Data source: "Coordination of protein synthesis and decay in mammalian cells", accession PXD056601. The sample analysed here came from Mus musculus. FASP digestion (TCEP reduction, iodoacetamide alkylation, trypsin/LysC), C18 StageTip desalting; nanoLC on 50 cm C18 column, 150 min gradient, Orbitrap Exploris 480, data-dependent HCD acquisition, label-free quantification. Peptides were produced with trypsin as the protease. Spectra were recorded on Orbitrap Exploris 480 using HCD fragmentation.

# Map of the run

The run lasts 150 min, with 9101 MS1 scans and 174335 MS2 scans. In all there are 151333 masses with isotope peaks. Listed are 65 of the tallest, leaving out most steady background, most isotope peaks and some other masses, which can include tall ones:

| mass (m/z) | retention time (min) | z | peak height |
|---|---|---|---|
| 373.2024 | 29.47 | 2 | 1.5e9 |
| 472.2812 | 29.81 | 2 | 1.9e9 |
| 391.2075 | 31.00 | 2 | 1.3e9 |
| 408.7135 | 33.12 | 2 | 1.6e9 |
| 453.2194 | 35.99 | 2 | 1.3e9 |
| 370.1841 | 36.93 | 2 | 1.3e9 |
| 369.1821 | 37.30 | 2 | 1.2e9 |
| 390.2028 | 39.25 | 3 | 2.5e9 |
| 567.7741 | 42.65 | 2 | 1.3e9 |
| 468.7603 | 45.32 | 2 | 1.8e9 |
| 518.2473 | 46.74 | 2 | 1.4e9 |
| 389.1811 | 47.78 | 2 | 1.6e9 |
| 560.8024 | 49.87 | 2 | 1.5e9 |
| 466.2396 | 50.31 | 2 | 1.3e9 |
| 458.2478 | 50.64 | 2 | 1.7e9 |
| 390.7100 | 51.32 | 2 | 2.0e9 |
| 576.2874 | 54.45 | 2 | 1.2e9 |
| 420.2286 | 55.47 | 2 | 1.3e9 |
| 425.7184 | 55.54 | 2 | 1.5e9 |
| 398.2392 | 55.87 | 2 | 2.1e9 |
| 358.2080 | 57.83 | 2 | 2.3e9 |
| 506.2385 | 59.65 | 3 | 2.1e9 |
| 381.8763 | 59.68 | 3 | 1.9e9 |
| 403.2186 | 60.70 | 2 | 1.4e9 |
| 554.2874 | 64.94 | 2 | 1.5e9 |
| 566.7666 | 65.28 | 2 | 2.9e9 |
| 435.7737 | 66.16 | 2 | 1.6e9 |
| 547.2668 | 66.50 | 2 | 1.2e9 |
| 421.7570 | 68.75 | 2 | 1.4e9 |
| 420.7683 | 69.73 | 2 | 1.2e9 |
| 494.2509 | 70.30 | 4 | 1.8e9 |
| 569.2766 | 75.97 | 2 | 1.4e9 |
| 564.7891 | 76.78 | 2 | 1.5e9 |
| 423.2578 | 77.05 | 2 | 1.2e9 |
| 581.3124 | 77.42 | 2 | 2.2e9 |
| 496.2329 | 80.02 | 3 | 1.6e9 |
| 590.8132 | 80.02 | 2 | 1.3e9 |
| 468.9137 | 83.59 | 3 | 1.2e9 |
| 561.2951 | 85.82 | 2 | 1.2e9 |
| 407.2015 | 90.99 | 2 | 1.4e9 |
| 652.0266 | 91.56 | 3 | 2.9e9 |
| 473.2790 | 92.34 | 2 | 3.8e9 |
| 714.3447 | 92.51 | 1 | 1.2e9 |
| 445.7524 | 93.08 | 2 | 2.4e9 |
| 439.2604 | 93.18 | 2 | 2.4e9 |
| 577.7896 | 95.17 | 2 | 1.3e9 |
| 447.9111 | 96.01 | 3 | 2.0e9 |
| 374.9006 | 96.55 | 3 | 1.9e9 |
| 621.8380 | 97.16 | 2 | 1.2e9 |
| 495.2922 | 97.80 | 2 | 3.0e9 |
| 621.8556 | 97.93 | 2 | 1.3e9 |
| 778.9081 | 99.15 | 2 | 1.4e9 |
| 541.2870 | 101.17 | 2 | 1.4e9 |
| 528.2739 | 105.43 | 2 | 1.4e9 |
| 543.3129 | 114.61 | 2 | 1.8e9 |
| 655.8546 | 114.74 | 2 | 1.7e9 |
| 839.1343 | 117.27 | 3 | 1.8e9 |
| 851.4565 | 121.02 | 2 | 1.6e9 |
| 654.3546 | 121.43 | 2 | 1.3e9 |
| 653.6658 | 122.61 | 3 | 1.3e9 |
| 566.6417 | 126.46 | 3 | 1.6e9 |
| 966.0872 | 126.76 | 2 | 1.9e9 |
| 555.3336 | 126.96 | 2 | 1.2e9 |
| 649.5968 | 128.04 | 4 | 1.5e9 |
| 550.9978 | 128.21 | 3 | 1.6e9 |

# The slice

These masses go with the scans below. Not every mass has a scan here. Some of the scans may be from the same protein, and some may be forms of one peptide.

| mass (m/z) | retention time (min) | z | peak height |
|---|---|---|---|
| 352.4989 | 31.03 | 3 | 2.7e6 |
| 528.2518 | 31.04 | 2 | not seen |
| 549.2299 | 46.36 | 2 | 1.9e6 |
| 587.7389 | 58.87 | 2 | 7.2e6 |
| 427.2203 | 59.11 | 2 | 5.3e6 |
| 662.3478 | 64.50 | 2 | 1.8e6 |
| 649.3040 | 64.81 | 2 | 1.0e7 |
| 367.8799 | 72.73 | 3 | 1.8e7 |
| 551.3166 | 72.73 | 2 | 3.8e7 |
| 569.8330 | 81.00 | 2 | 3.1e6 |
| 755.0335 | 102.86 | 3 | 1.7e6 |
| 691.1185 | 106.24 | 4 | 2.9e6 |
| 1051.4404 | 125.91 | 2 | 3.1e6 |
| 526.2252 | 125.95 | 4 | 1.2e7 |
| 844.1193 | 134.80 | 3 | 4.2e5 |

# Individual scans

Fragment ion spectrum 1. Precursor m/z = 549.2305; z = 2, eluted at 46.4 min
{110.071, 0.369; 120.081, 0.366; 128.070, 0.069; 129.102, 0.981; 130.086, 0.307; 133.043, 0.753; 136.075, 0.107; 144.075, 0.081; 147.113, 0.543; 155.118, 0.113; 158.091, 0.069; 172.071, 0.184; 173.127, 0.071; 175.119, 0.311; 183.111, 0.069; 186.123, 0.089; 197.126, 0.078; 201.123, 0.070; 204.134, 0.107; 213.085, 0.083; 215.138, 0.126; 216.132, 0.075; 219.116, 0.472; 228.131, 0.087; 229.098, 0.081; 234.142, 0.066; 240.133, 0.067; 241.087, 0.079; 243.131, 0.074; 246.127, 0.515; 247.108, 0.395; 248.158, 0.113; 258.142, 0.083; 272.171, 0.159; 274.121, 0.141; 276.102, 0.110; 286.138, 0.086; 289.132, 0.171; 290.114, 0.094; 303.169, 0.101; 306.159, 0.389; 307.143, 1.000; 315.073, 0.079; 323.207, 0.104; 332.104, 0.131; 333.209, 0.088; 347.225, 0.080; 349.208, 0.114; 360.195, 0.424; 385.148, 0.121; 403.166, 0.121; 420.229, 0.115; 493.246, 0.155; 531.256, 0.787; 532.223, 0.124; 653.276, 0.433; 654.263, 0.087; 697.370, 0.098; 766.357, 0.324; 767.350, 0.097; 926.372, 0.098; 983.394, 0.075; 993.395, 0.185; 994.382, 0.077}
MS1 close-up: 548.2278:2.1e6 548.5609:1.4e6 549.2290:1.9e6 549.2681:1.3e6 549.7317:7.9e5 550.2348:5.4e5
Fragment annotation:
147.113: y1
333.209: y3
493.246: y4
653.276: y5
766.357: y6
926.372: y7
983.394: y8
172.071: b2
332.104: b3
129.102: y1-H2O
130.086: y1-NH3
315.073: b3-NH3
144.075: a2
133.043: imm(C(cam))
ID: NGC[+57.0215]LC[+57.0215]C[+57.0215]SVK (99%)
Source protein: Zinc-regulated GTPase metalloprotein activator 1 (Zng1, Q8VEH6)

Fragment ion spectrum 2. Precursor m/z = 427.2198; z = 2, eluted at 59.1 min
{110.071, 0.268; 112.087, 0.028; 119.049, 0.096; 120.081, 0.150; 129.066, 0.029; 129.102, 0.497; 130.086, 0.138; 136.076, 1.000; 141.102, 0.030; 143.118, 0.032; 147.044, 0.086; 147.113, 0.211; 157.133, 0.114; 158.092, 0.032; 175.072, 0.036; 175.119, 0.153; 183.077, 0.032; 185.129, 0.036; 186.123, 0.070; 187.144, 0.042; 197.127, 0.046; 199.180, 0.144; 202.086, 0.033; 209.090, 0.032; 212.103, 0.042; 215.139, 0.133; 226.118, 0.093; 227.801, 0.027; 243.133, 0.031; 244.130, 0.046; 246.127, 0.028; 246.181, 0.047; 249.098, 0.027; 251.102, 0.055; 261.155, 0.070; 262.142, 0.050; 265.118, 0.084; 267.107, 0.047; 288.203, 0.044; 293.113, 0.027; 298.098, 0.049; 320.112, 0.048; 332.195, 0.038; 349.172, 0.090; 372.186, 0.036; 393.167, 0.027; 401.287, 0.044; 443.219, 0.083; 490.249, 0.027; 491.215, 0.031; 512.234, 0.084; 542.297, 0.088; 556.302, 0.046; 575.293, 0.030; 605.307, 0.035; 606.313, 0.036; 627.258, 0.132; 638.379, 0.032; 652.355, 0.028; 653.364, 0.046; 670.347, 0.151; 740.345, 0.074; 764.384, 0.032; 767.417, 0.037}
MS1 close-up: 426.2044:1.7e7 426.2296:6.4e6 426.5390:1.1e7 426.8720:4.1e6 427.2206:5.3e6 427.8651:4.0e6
Fragment annotation:
147.113: y1
262.142: y2
349.172: y3
512.234: y4
627.258: y5
740.345: y6
129.102: y1-H2O
130.086: y1-NH3
244.130: y2-H2O
199.180: a2
136.076: imm(Y)
ID: LLDYSDK (99%)
Source protein: Leucine-rich repeat-containing protein 40 (Lrrc40, Q9CRC8)

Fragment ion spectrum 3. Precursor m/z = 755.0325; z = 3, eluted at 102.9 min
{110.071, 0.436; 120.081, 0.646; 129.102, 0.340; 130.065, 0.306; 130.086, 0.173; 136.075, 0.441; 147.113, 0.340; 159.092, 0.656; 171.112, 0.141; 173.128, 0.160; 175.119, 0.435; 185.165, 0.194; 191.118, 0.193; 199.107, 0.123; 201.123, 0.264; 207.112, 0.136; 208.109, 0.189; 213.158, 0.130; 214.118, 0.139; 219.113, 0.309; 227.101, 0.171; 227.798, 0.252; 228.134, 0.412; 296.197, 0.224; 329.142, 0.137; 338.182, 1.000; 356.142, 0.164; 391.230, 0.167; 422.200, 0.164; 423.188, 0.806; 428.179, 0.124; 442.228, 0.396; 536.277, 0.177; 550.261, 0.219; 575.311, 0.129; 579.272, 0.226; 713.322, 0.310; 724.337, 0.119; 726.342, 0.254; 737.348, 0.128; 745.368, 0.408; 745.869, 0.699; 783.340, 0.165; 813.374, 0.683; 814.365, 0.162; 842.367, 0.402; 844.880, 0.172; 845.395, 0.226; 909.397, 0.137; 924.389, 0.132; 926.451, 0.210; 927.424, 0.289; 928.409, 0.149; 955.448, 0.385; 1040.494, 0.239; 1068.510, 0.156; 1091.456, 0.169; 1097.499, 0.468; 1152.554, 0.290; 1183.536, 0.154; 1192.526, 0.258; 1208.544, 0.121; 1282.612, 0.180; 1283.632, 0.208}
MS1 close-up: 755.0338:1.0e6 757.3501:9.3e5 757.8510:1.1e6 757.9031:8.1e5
Fragment annotation:
175.119: y1
579.272: y5
726.342: y6
813.374: y7
926.451: y8
1040.494: y9
1282.612: y11
228.134: b2
442.228: b4
356.142: int. PEE
423.188: int. FSST
120.081: imm(F)
ID: INVDIPEEANQNLSFSSTER (90%)
Source protein: Leucine-rich repeat-containing protein 40 (Lrrc40, Q9CRC8)
Probably co-isolated: QPVDLLEYPDYR (2+), giving y2 338.182, y4 550.261, y5 713.322, y6 842.367, y7 955.448

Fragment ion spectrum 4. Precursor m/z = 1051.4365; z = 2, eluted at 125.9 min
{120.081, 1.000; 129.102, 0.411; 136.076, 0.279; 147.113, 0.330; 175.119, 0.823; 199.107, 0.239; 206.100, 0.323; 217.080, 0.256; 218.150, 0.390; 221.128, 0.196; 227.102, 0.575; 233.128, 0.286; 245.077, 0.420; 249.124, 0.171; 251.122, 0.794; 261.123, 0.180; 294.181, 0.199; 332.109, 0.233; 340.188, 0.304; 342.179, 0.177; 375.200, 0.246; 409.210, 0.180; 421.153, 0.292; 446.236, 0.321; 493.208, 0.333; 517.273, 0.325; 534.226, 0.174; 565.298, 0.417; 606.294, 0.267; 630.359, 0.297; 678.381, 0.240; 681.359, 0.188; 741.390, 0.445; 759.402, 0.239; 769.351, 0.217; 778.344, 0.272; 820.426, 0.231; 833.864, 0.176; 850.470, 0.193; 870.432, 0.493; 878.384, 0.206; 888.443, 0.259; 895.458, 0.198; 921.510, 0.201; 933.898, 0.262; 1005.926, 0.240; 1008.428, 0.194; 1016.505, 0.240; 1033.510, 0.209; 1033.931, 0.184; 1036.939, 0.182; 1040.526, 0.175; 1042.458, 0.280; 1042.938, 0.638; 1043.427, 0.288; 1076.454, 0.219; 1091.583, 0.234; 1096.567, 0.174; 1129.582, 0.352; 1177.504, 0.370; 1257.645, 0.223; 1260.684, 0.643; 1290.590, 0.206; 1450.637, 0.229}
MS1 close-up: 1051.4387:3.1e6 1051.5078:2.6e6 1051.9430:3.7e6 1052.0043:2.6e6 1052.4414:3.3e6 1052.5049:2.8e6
Fragment annotation:
147.113: y1
218.150: y2
769.351: y6
1076.454: y8
1177.504: y9
1290.590: y10
245.077: b2
129.102: y1-H2O
217.080: a2
421.153: int. PYC[+57.0215]
120.081: imm(F)
136.076: imm(Y)
ID: DEFPYC[+57.0215]LTC[+57.0215]FC[+57.0215]DLYAK (99%)
Source protein: Four and a half LIM domains protein 2 (Fhl2, O70433)
Probably co-isolated: FTDDTFDPELAATIGVDFK (2+), giving b2 249.124, y2 294.181, y3 409.210, y5 565.298, y6 678.381, y8 850.470, y9 921.510, y12 1260.684

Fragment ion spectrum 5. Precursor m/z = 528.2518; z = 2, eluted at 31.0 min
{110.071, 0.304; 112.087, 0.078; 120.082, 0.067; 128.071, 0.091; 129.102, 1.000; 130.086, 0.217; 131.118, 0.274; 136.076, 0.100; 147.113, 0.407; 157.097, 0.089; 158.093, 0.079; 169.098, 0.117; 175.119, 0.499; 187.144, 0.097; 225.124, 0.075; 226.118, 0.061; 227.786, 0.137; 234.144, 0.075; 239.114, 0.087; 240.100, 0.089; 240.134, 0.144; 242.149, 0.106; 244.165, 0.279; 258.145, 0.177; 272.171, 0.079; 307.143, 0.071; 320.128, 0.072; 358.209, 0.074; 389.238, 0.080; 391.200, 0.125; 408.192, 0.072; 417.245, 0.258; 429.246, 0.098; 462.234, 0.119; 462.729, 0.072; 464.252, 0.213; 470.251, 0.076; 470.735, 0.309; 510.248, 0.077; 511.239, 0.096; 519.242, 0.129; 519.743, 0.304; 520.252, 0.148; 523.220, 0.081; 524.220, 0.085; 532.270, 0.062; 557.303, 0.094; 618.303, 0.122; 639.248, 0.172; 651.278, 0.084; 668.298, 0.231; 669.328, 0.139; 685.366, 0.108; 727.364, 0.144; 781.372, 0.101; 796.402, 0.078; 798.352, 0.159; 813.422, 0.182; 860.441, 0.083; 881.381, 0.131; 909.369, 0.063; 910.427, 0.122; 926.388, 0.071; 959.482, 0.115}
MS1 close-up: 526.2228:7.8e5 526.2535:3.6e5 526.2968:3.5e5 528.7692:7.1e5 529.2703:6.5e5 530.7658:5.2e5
Fragment annotation:
175.119: y1
417.245: y3
532.270: y4
669.328: y5
470.735: y7(2+)
524.220: b4
639.248: b5
320.128: b5(2+)
881.381: b7
158.093: y1-NH3
519.242: precursor-H2O(2+)
519.743: precursor-NH3(2+)
110.071: imm(H)
112.087: imm(R-NH3)
ID: DRDHDLER (75%) / KQFQDTC[+57.0215]K picked at isotope +1 (5%) / something else (20%)
Another sequence also explains some of the peaks.
Source protein: Myomegalin (Pde4dip, Q80YT7), if the peptide is right
Probably co-isolated: LQQQQANPK (2+), giving y1 147.113, b2 242.149, y2 244.165, y3 358.209, y4 429.246, y5 557.303, y6 685.366, y7 813.422

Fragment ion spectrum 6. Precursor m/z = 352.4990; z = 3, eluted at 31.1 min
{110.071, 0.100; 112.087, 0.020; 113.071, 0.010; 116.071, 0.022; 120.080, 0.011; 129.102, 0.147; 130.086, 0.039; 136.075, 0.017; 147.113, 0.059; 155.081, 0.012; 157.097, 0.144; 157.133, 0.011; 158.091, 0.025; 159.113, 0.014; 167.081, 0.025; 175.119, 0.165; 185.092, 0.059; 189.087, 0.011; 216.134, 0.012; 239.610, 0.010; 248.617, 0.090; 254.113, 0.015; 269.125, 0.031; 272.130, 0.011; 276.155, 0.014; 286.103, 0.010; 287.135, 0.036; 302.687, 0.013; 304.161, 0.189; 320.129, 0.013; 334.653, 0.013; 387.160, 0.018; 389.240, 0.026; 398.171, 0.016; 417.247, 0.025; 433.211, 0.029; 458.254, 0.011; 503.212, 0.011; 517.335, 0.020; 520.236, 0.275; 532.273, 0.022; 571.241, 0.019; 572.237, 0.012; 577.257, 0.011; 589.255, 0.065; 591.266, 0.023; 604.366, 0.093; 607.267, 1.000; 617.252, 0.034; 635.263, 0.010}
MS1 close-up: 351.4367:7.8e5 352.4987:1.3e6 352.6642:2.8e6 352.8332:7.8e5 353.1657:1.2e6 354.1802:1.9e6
Fragment annotation:
175.119: y1
304.161: y2
417.247: y3
532.273: y4
272.130: b2
387.160: b3
320.129: b5(2+)
158.091: y1-NH3
287.135: y2-NH3
110.071: imm(H)
112.087: imm(R-NH3)
ID: DRDHDLER (99%)
Source protein: Myomegalin (Pde4dip, Q80YT7)

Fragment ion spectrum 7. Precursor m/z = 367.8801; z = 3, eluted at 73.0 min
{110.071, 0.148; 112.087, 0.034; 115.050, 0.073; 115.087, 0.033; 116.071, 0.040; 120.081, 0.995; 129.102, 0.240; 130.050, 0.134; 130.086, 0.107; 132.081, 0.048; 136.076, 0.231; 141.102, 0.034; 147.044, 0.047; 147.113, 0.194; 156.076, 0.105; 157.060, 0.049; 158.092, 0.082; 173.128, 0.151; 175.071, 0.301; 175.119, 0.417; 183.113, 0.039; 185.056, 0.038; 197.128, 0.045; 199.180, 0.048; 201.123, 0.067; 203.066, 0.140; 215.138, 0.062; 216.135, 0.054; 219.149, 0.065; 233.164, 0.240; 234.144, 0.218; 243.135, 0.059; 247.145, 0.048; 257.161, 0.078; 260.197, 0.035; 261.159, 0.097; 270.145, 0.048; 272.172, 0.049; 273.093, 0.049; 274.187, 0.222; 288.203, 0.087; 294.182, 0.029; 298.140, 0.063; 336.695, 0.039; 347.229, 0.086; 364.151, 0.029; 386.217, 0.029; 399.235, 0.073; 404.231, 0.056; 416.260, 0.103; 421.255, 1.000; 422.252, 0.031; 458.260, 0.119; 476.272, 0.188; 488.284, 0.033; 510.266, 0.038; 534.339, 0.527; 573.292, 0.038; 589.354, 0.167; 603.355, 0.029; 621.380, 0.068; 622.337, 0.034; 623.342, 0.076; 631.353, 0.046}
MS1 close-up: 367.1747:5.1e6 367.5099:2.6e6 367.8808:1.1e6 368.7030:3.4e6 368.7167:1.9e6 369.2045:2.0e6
Fragment annotation:
175.119: y1
416.260: y3
573.292: b5
158.092: y1-NH3
399.235: y3-NH3
216.135: a2
112.087: imm(R-NH3)
ID: KDLESLIQR (85%) / something else (15%)
Source protein: Myomegalin (Pde4dip, Q80YT7)

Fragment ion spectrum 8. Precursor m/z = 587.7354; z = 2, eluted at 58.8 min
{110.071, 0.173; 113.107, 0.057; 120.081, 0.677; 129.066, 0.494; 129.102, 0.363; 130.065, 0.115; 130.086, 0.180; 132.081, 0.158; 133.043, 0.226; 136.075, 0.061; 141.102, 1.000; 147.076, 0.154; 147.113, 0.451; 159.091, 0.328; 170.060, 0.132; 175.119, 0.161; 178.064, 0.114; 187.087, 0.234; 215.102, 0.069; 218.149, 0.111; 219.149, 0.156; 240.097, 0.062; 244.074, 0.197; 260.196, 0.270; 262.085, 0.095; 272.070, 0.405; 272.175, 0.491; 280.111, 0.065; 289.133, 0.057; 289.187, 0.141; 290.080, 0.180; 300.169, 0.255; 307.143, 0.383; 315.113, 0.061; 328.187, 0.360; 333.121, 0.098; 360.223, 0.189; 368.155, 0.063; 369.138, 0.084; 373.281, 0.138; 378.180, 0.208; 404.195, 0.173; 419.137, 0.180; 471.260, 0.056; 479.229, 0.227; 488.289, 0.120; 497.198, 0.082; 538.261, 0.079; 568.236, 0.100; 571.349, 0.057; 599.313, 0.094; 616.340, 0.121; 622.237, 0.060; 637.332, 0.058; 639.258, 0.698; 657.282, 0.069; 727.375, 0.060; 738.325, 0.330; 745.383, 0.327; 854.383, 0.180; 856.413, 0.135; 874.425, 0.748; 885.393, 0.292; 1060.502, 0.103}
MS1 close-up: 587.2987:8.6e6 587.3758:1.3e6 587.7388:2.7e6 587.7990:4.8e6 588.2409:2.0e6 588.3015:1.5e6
Fragment annotation:
147.113: y1
307.143: y2
378.180: y3
479.229: y4
639.258: y5
738.325: y6
885.393: y7
290.080: b2
129.102: y1-H2O
130.086: y1-NH3
289.133: y2-H2O
622.237: y5-NH3
272.070: b2-H2O
419.137: b3-H2O
262.085: a2
315.113: int. C[+57.0215]TA-H2O
333.121: int. C[+57.0215]TA
120.081: imm(F)
133.043: imm(C(cam))
ID: EC[+57.0215]FVC[+57.0215]TAC[+57.0215]K (99%)
Source protein: Four and a half LIM domains protein 2 (Fhl2, O70433)
Probably co-isolated: LWEEQQAAAK (2+), giving y2 218.149, y3 289.187, b2 300.169, y4 360.223, y6 616.340, y7 745.383, y8 874.425, y9 1060.502

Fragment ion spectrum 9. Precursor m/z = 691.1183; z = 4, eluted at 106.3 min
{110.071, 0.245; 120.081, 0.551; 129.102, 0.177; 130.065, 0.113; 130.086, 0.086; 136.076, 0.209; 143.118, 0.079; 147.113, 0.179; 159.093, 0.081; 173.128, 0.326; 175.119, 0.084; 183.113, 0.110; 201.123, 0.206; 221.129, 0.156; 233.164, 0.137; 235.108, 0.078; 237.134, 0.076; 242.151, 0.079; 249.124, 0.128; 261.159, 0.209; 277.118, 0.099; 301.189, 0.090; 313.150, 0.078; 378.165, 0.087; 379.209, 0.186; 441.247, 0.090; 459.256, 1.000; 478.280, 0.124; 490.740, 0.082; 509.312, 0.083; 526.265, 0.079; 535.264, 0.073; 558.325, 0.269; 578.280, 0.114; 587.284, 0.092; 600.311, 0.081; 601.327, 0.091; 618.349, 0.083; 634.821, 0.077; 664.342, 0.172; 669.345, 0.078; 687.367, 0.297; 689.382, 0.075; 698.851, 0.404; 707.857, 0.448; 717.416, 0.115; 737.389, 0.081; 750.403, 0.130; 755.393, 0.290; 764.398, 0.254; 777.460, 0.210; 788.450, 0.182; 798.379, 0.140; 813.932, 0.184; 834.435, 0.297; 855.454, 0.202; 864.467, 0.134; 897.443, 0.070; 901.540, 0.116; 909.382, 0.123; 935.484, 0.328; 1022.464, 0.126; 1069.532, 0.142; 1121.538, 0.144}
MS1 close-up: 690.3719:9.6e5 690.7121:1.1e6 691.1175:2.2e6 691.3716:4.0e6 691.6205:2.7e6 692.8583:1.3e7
Fragment annotation:
147.113: y1
459.256: y5
558.325: y6
687.367: y7
935.484: y9
242.151: b2
379.209: b3
478.280: b4
737.389: b7
600.311: b11(2+)
664.342: b12(2+)
707.857: b13(2+)
764.398: b14(2+)
813.932: b15(2+)
129.102: y1-H2O
130.086: y1-NH3
201.123: y2-NH3
441.247: y5-H2O
221.129: y5-H2O(2+)
698.851: b13-H2O(2+)
755.393: b14-H2O(2+)
855.454: b16-H2O(2+)
237.134: int. HV
249.124: int. TF
277.118: int. FE
313.150: int. PGSA
378.165: int. TFE
110.071: imm(H)
120.081: imm(F)
ID: LQHVSTAPHLDQSIVTVTFEVPGSAK (99%)
Source protein: Zinc-regulated GTPase metalloprotein activator 1 (Zng1, Q8VEH6)

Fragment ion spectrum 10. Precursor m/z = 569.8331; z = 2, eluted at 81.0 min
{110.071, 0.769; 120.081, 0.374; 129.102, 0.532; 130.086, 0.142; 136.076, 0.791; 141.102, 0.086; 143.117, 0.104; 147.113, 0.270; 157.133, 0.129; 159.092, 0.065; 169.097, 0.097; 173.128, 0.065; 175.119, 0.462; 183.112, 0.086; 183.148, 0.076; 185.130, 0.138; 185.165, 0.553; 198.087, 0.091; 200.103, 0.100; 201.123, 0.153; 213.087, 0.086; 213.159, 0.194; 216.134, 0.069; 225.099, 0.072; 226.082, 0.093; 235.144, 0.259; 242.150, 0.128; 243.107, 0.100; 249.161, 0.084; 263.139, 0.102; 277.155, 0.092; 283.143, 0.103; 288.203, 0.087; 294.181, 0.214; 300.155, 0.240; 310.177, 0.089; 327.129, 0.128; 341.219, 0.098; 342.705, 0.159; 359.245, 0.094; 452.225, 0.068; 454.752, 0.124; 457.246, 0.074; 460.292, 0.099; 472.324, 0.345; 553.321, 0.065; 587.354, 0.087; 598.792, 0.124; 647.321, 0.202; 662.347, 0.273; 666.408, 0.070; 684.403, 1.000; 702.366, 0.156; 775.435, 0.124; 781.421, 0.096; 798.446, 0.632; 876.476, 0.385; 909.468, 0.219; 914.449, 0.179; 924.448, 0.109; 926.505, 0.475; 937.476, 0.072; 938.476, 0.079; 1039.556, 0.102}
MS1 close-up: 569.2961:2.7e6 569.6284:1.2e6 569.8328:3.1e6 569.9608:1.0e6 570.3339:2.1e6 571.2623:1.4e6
Fragment annotation:
147.113: y1
926.505: y9
213.159: b2
341.219: b3
798.446: b8
129.102: y1-H2O
130.086: y1-NH3
781.421: b8-NH3
185.165: a2
ID: IVQGLGVMPPK (40%) / something else (60%)
Source protein: Nuclear factor related to kappa-B-binding protein (Nfrkb, Q6PIJ4), if the peptide is right

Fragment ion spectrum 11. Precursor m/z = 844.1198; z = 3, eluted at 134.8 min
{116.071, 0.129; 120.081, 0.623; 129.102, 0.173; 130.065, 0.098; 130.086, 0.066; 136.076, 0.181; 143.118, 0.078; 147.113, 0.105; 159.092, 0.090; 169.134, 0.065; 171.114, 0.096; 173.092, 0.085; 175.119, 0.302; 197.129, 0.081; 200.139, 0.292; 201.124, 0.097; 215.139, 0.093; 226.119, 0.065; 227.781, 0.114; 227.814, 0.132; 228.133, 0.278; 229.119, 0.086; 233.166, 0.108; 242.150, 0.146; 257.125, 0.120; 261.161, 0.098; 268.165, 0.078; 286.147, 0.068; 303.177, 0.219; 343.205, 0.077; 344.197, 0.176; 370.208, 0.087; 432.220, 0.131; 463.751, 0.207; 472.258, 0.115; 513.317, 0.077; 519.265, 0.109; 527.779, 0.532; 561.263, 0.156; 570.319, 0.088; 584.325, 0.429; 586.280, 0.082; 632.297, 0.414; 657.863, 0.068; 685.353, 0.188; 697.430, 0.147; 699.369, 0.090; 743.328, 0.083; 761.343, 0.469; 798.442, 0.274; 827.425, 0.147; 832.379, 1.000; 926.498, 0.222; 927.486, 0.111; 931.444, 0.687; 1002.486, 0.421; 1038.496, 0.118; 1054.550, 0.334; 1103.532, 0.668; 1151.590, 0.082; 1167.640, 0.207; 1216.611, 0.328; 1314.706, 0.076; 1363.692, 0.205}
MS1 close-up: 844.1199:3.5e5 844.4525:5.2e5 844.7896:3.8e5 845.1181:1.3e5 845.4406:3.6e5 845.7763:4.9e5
Fragment annotation:
175.119: y1
303.177: y2
432.220: y3
561.263: y4
632.297: y5
761.343: y6
832.379: y7
931.444: y8
1002.486: y9
1103.532: y10
1216.611: y11
1363.692: y12
228.133: b2
586.280: b5
685.353: b6
798.442: b7
926.498: b8
463.751: b8(2+)
1054.550: b9
527.779: b9(2+)
1167.640: b10
584.325: b10(2+)
1314.706: b11
657.863: b11(2+)
286.147: y2-NH3
743.328: y6-H2O
519.265: b9-NH3(2+)
200.139: a2
143.118: int. AV-CO
171.114: int. AV
173.092: int. TA
197.129: int. LT-H2O
201.124: int. LD-CO
215.139: int. LT
229.119: int. LD
233.166: int. LF-CO
242.150: int. LQ
257.125: int. QQ
261.161: int. LF
370.208: int. LQQ
120.081: imm(F)
ID: NLDKDVLQQLFLTAVAEAEEQR (90%)
Source protein: Zinc-regulated GTPase metalloprotein activator 1 (Zng1, Q8VEH6)

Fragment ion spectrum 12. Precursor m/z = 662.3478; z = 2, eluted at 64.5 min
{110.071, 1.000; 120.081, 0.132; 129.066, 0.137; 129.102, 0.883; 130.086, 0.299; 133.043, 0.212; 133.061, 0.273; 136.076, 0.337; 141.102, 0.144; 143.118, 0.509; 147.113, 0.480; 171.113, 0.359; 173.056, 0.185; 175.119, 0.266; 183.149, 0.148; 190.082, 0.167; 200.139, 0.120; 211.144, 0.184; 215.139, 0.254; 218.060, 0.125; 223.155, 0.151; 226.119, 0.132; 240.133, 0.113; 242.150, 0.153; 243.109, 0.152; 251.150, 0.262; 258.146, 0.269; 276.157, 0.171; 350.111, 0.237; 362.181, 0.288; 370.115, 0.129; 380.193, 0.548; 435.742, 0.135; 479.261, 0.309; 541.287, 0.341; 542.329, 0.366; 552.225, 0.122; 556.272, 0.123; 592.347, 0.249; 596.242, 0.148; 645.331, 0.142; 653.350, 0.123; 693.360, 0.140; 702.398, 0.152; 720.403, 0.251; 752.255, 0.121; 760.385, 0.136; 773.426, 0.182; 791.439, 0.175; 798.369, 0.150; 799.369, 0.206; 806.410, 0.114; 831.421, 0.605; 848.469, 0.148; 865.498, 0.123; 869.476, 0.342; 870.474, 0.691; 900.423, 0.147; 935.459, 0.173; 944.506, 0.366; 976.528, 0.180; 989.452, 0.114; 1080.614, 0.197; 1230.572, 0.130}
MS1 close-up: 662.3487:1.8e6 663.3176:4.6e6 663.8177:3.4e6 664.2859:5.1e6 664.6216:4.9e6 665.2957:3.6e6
Fragment annotation:
147.113: y1
276.157: y2
760.385: y6
831.421: y7
944.506: y8
541.287: y9(2+)
380.193: b3
693.360: b6
935.459: b8
129.102: y1-H2O
130.086: y1-NH3
258.146: y2-H2O
362.181: b3-H2O
215.139: a2
653.350: precursor-H2O(2+)
110.071: imm(H)
ID: ELHLAENQIEK (99%)
Source protein: Leucine-rich repeat-containing protein 40 (Lrrc40, Q9CRC8)

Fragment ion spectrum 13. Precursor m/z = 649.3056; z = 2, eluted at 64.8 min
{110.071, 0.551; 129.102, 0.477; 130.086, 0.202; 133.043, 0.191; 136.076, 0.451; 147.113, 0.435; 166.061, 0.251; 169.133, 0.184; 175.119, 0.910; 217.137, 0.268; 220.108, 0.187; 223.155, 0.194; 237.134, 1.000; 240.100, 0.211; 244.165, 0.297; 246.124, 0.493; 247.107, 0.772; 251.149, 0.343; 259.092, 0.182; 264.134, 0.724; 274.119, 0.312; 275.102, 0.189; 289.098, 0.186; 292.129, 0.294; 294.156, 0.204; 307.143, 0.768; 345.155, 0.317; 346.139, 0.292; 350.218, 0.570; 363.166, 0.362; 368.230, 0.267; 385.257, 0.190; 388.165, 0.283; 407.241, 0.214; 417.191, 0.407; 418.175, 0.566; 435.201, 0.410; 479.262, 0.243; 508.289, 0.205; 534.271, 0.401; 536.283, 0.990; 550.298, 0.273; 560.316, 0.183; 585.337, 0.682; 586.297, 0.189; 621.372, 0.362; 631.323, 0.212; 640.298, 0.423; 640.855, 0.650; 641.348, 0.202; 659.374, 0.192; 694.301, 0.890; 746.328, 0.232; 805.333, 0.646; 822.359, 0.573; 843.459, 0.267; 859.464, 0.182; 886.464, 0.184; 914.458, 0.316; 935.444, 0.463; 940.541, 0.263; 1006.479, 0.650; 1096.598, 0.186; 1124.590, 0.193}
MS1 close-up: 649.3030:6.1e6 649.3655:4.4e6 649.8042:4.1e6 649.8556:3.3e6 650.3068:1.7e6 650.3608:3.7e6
Fragment annotation:
147.113: y1
307.143: y2
435.201: y3
534.271: y4
694.301: y5
822.359: y6
935.444: y7
1006.479: y8
292.129: b2
363.166: b3
129.102: y1-H2O
130.086: y1-NH3
417.191: y3-H2O
418.175: y3-NH3
805.333: y6-NH3
274.119: b2-H2O
275.102: b2-NH3
345.155: b3-H2O
346.139: b3-NH3
586.297: b5-H2O
746.328: b6-H2O
264.134: a2
640.298: precursor-H2O(2+)
289.098: int. QC[+57.0215]
388.165: int. QC[+57.0215]V
133.043: imm(C(cam))
136.076: imm(Y)
ID: QYALQC[+57.0215]VQC[+57.0215]K (99%)
Source protein: Four and a half LIM domains protein 2 (Fhl2, O70433)

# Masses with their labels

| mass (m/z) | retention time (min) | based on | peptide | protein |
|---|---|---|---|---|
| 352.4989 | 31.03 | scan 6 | DRDHDLER | Pde4dip |
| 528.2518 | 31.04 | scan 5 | DRDHDLER (uncertain) | Pde4dip, if the peptide is right |
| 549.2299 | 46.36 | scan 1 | NGC[+57.0215]LC[+57.0215]C[+57.0215]SVK | Zng1 |
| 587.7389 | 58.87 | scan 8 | EC[+57.0215]FVC[+57.0215]TAC[+57.0215]K | Fhl2 |
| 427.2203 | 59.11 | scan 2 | LLDYSDK | Lrrc40 |
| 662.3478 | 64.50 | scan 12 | ELHLAENQIEK | Lrrc40 |
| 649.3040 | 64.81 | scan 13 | QYALQC[+57.0215]VQC[+57.0215]K | Fhl2 |
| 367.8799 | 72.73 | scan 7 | KDLESLIQR | Pde4dip |
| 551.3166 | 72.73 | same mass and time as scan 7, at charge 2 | KDLESLIQR | Pde4dip |
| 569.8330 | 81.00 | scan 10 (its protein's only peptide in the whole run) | IVQGLGVMPPK (only a guess) | Nfrkb, if the peptide is right (rests on one peptide) |
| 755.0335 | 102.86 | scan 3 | INVDIPEEANQNLSFSSTER | Lrrc40 |
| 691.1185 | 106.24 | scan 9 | LQHVSTAPHLDQSIVTVTFEVPGSAK | Zng1 |
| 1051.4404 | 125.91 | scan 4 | DEFPYC[+57.0215]LTC[+57.0215]FC[+57.0215]DLYAK | Fhl2 |
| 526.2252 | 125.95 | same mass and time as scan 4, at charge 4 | DEFPYC[+57.0215]LTC[+57.0215]FC[+57.0215]DLYAK | Fhl2 |
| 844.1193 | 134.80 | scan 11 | NLDKDVLQQLFLTAVAEAEEQR | Zng1 |

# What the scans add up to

- Scans 1, 9 and 11: 3 peptides of Zinc-regulated GTPase metalloprotein activator 1 (Zng1, Q8VEH6). These scans cover residues 103-111, 258-283 and 360-381 of its 393 residues.
- Scans 2, 3 and 12: 3 peptides of Leucine-rich repeat-containing protein 40 (Lrrc40, Q9CRC8). These scans cover residues 58-77, 269-279 and 403-409 of its 602 residues.
- Scans 4, 8 and 13: 3 peptides of Four and a half LIM domains protein 2 (Fhl2, O70433). These scans cover residues 157-166, 184-192 and 204-219 of its 279 residues.
- Scans 6 and 7: 2 peptides of Myomegalin (Pde4dip, Q80YT7). These scans cover residues 515-522 and 1382-1390 of its 2224 residues. Scan 5 may belong here too.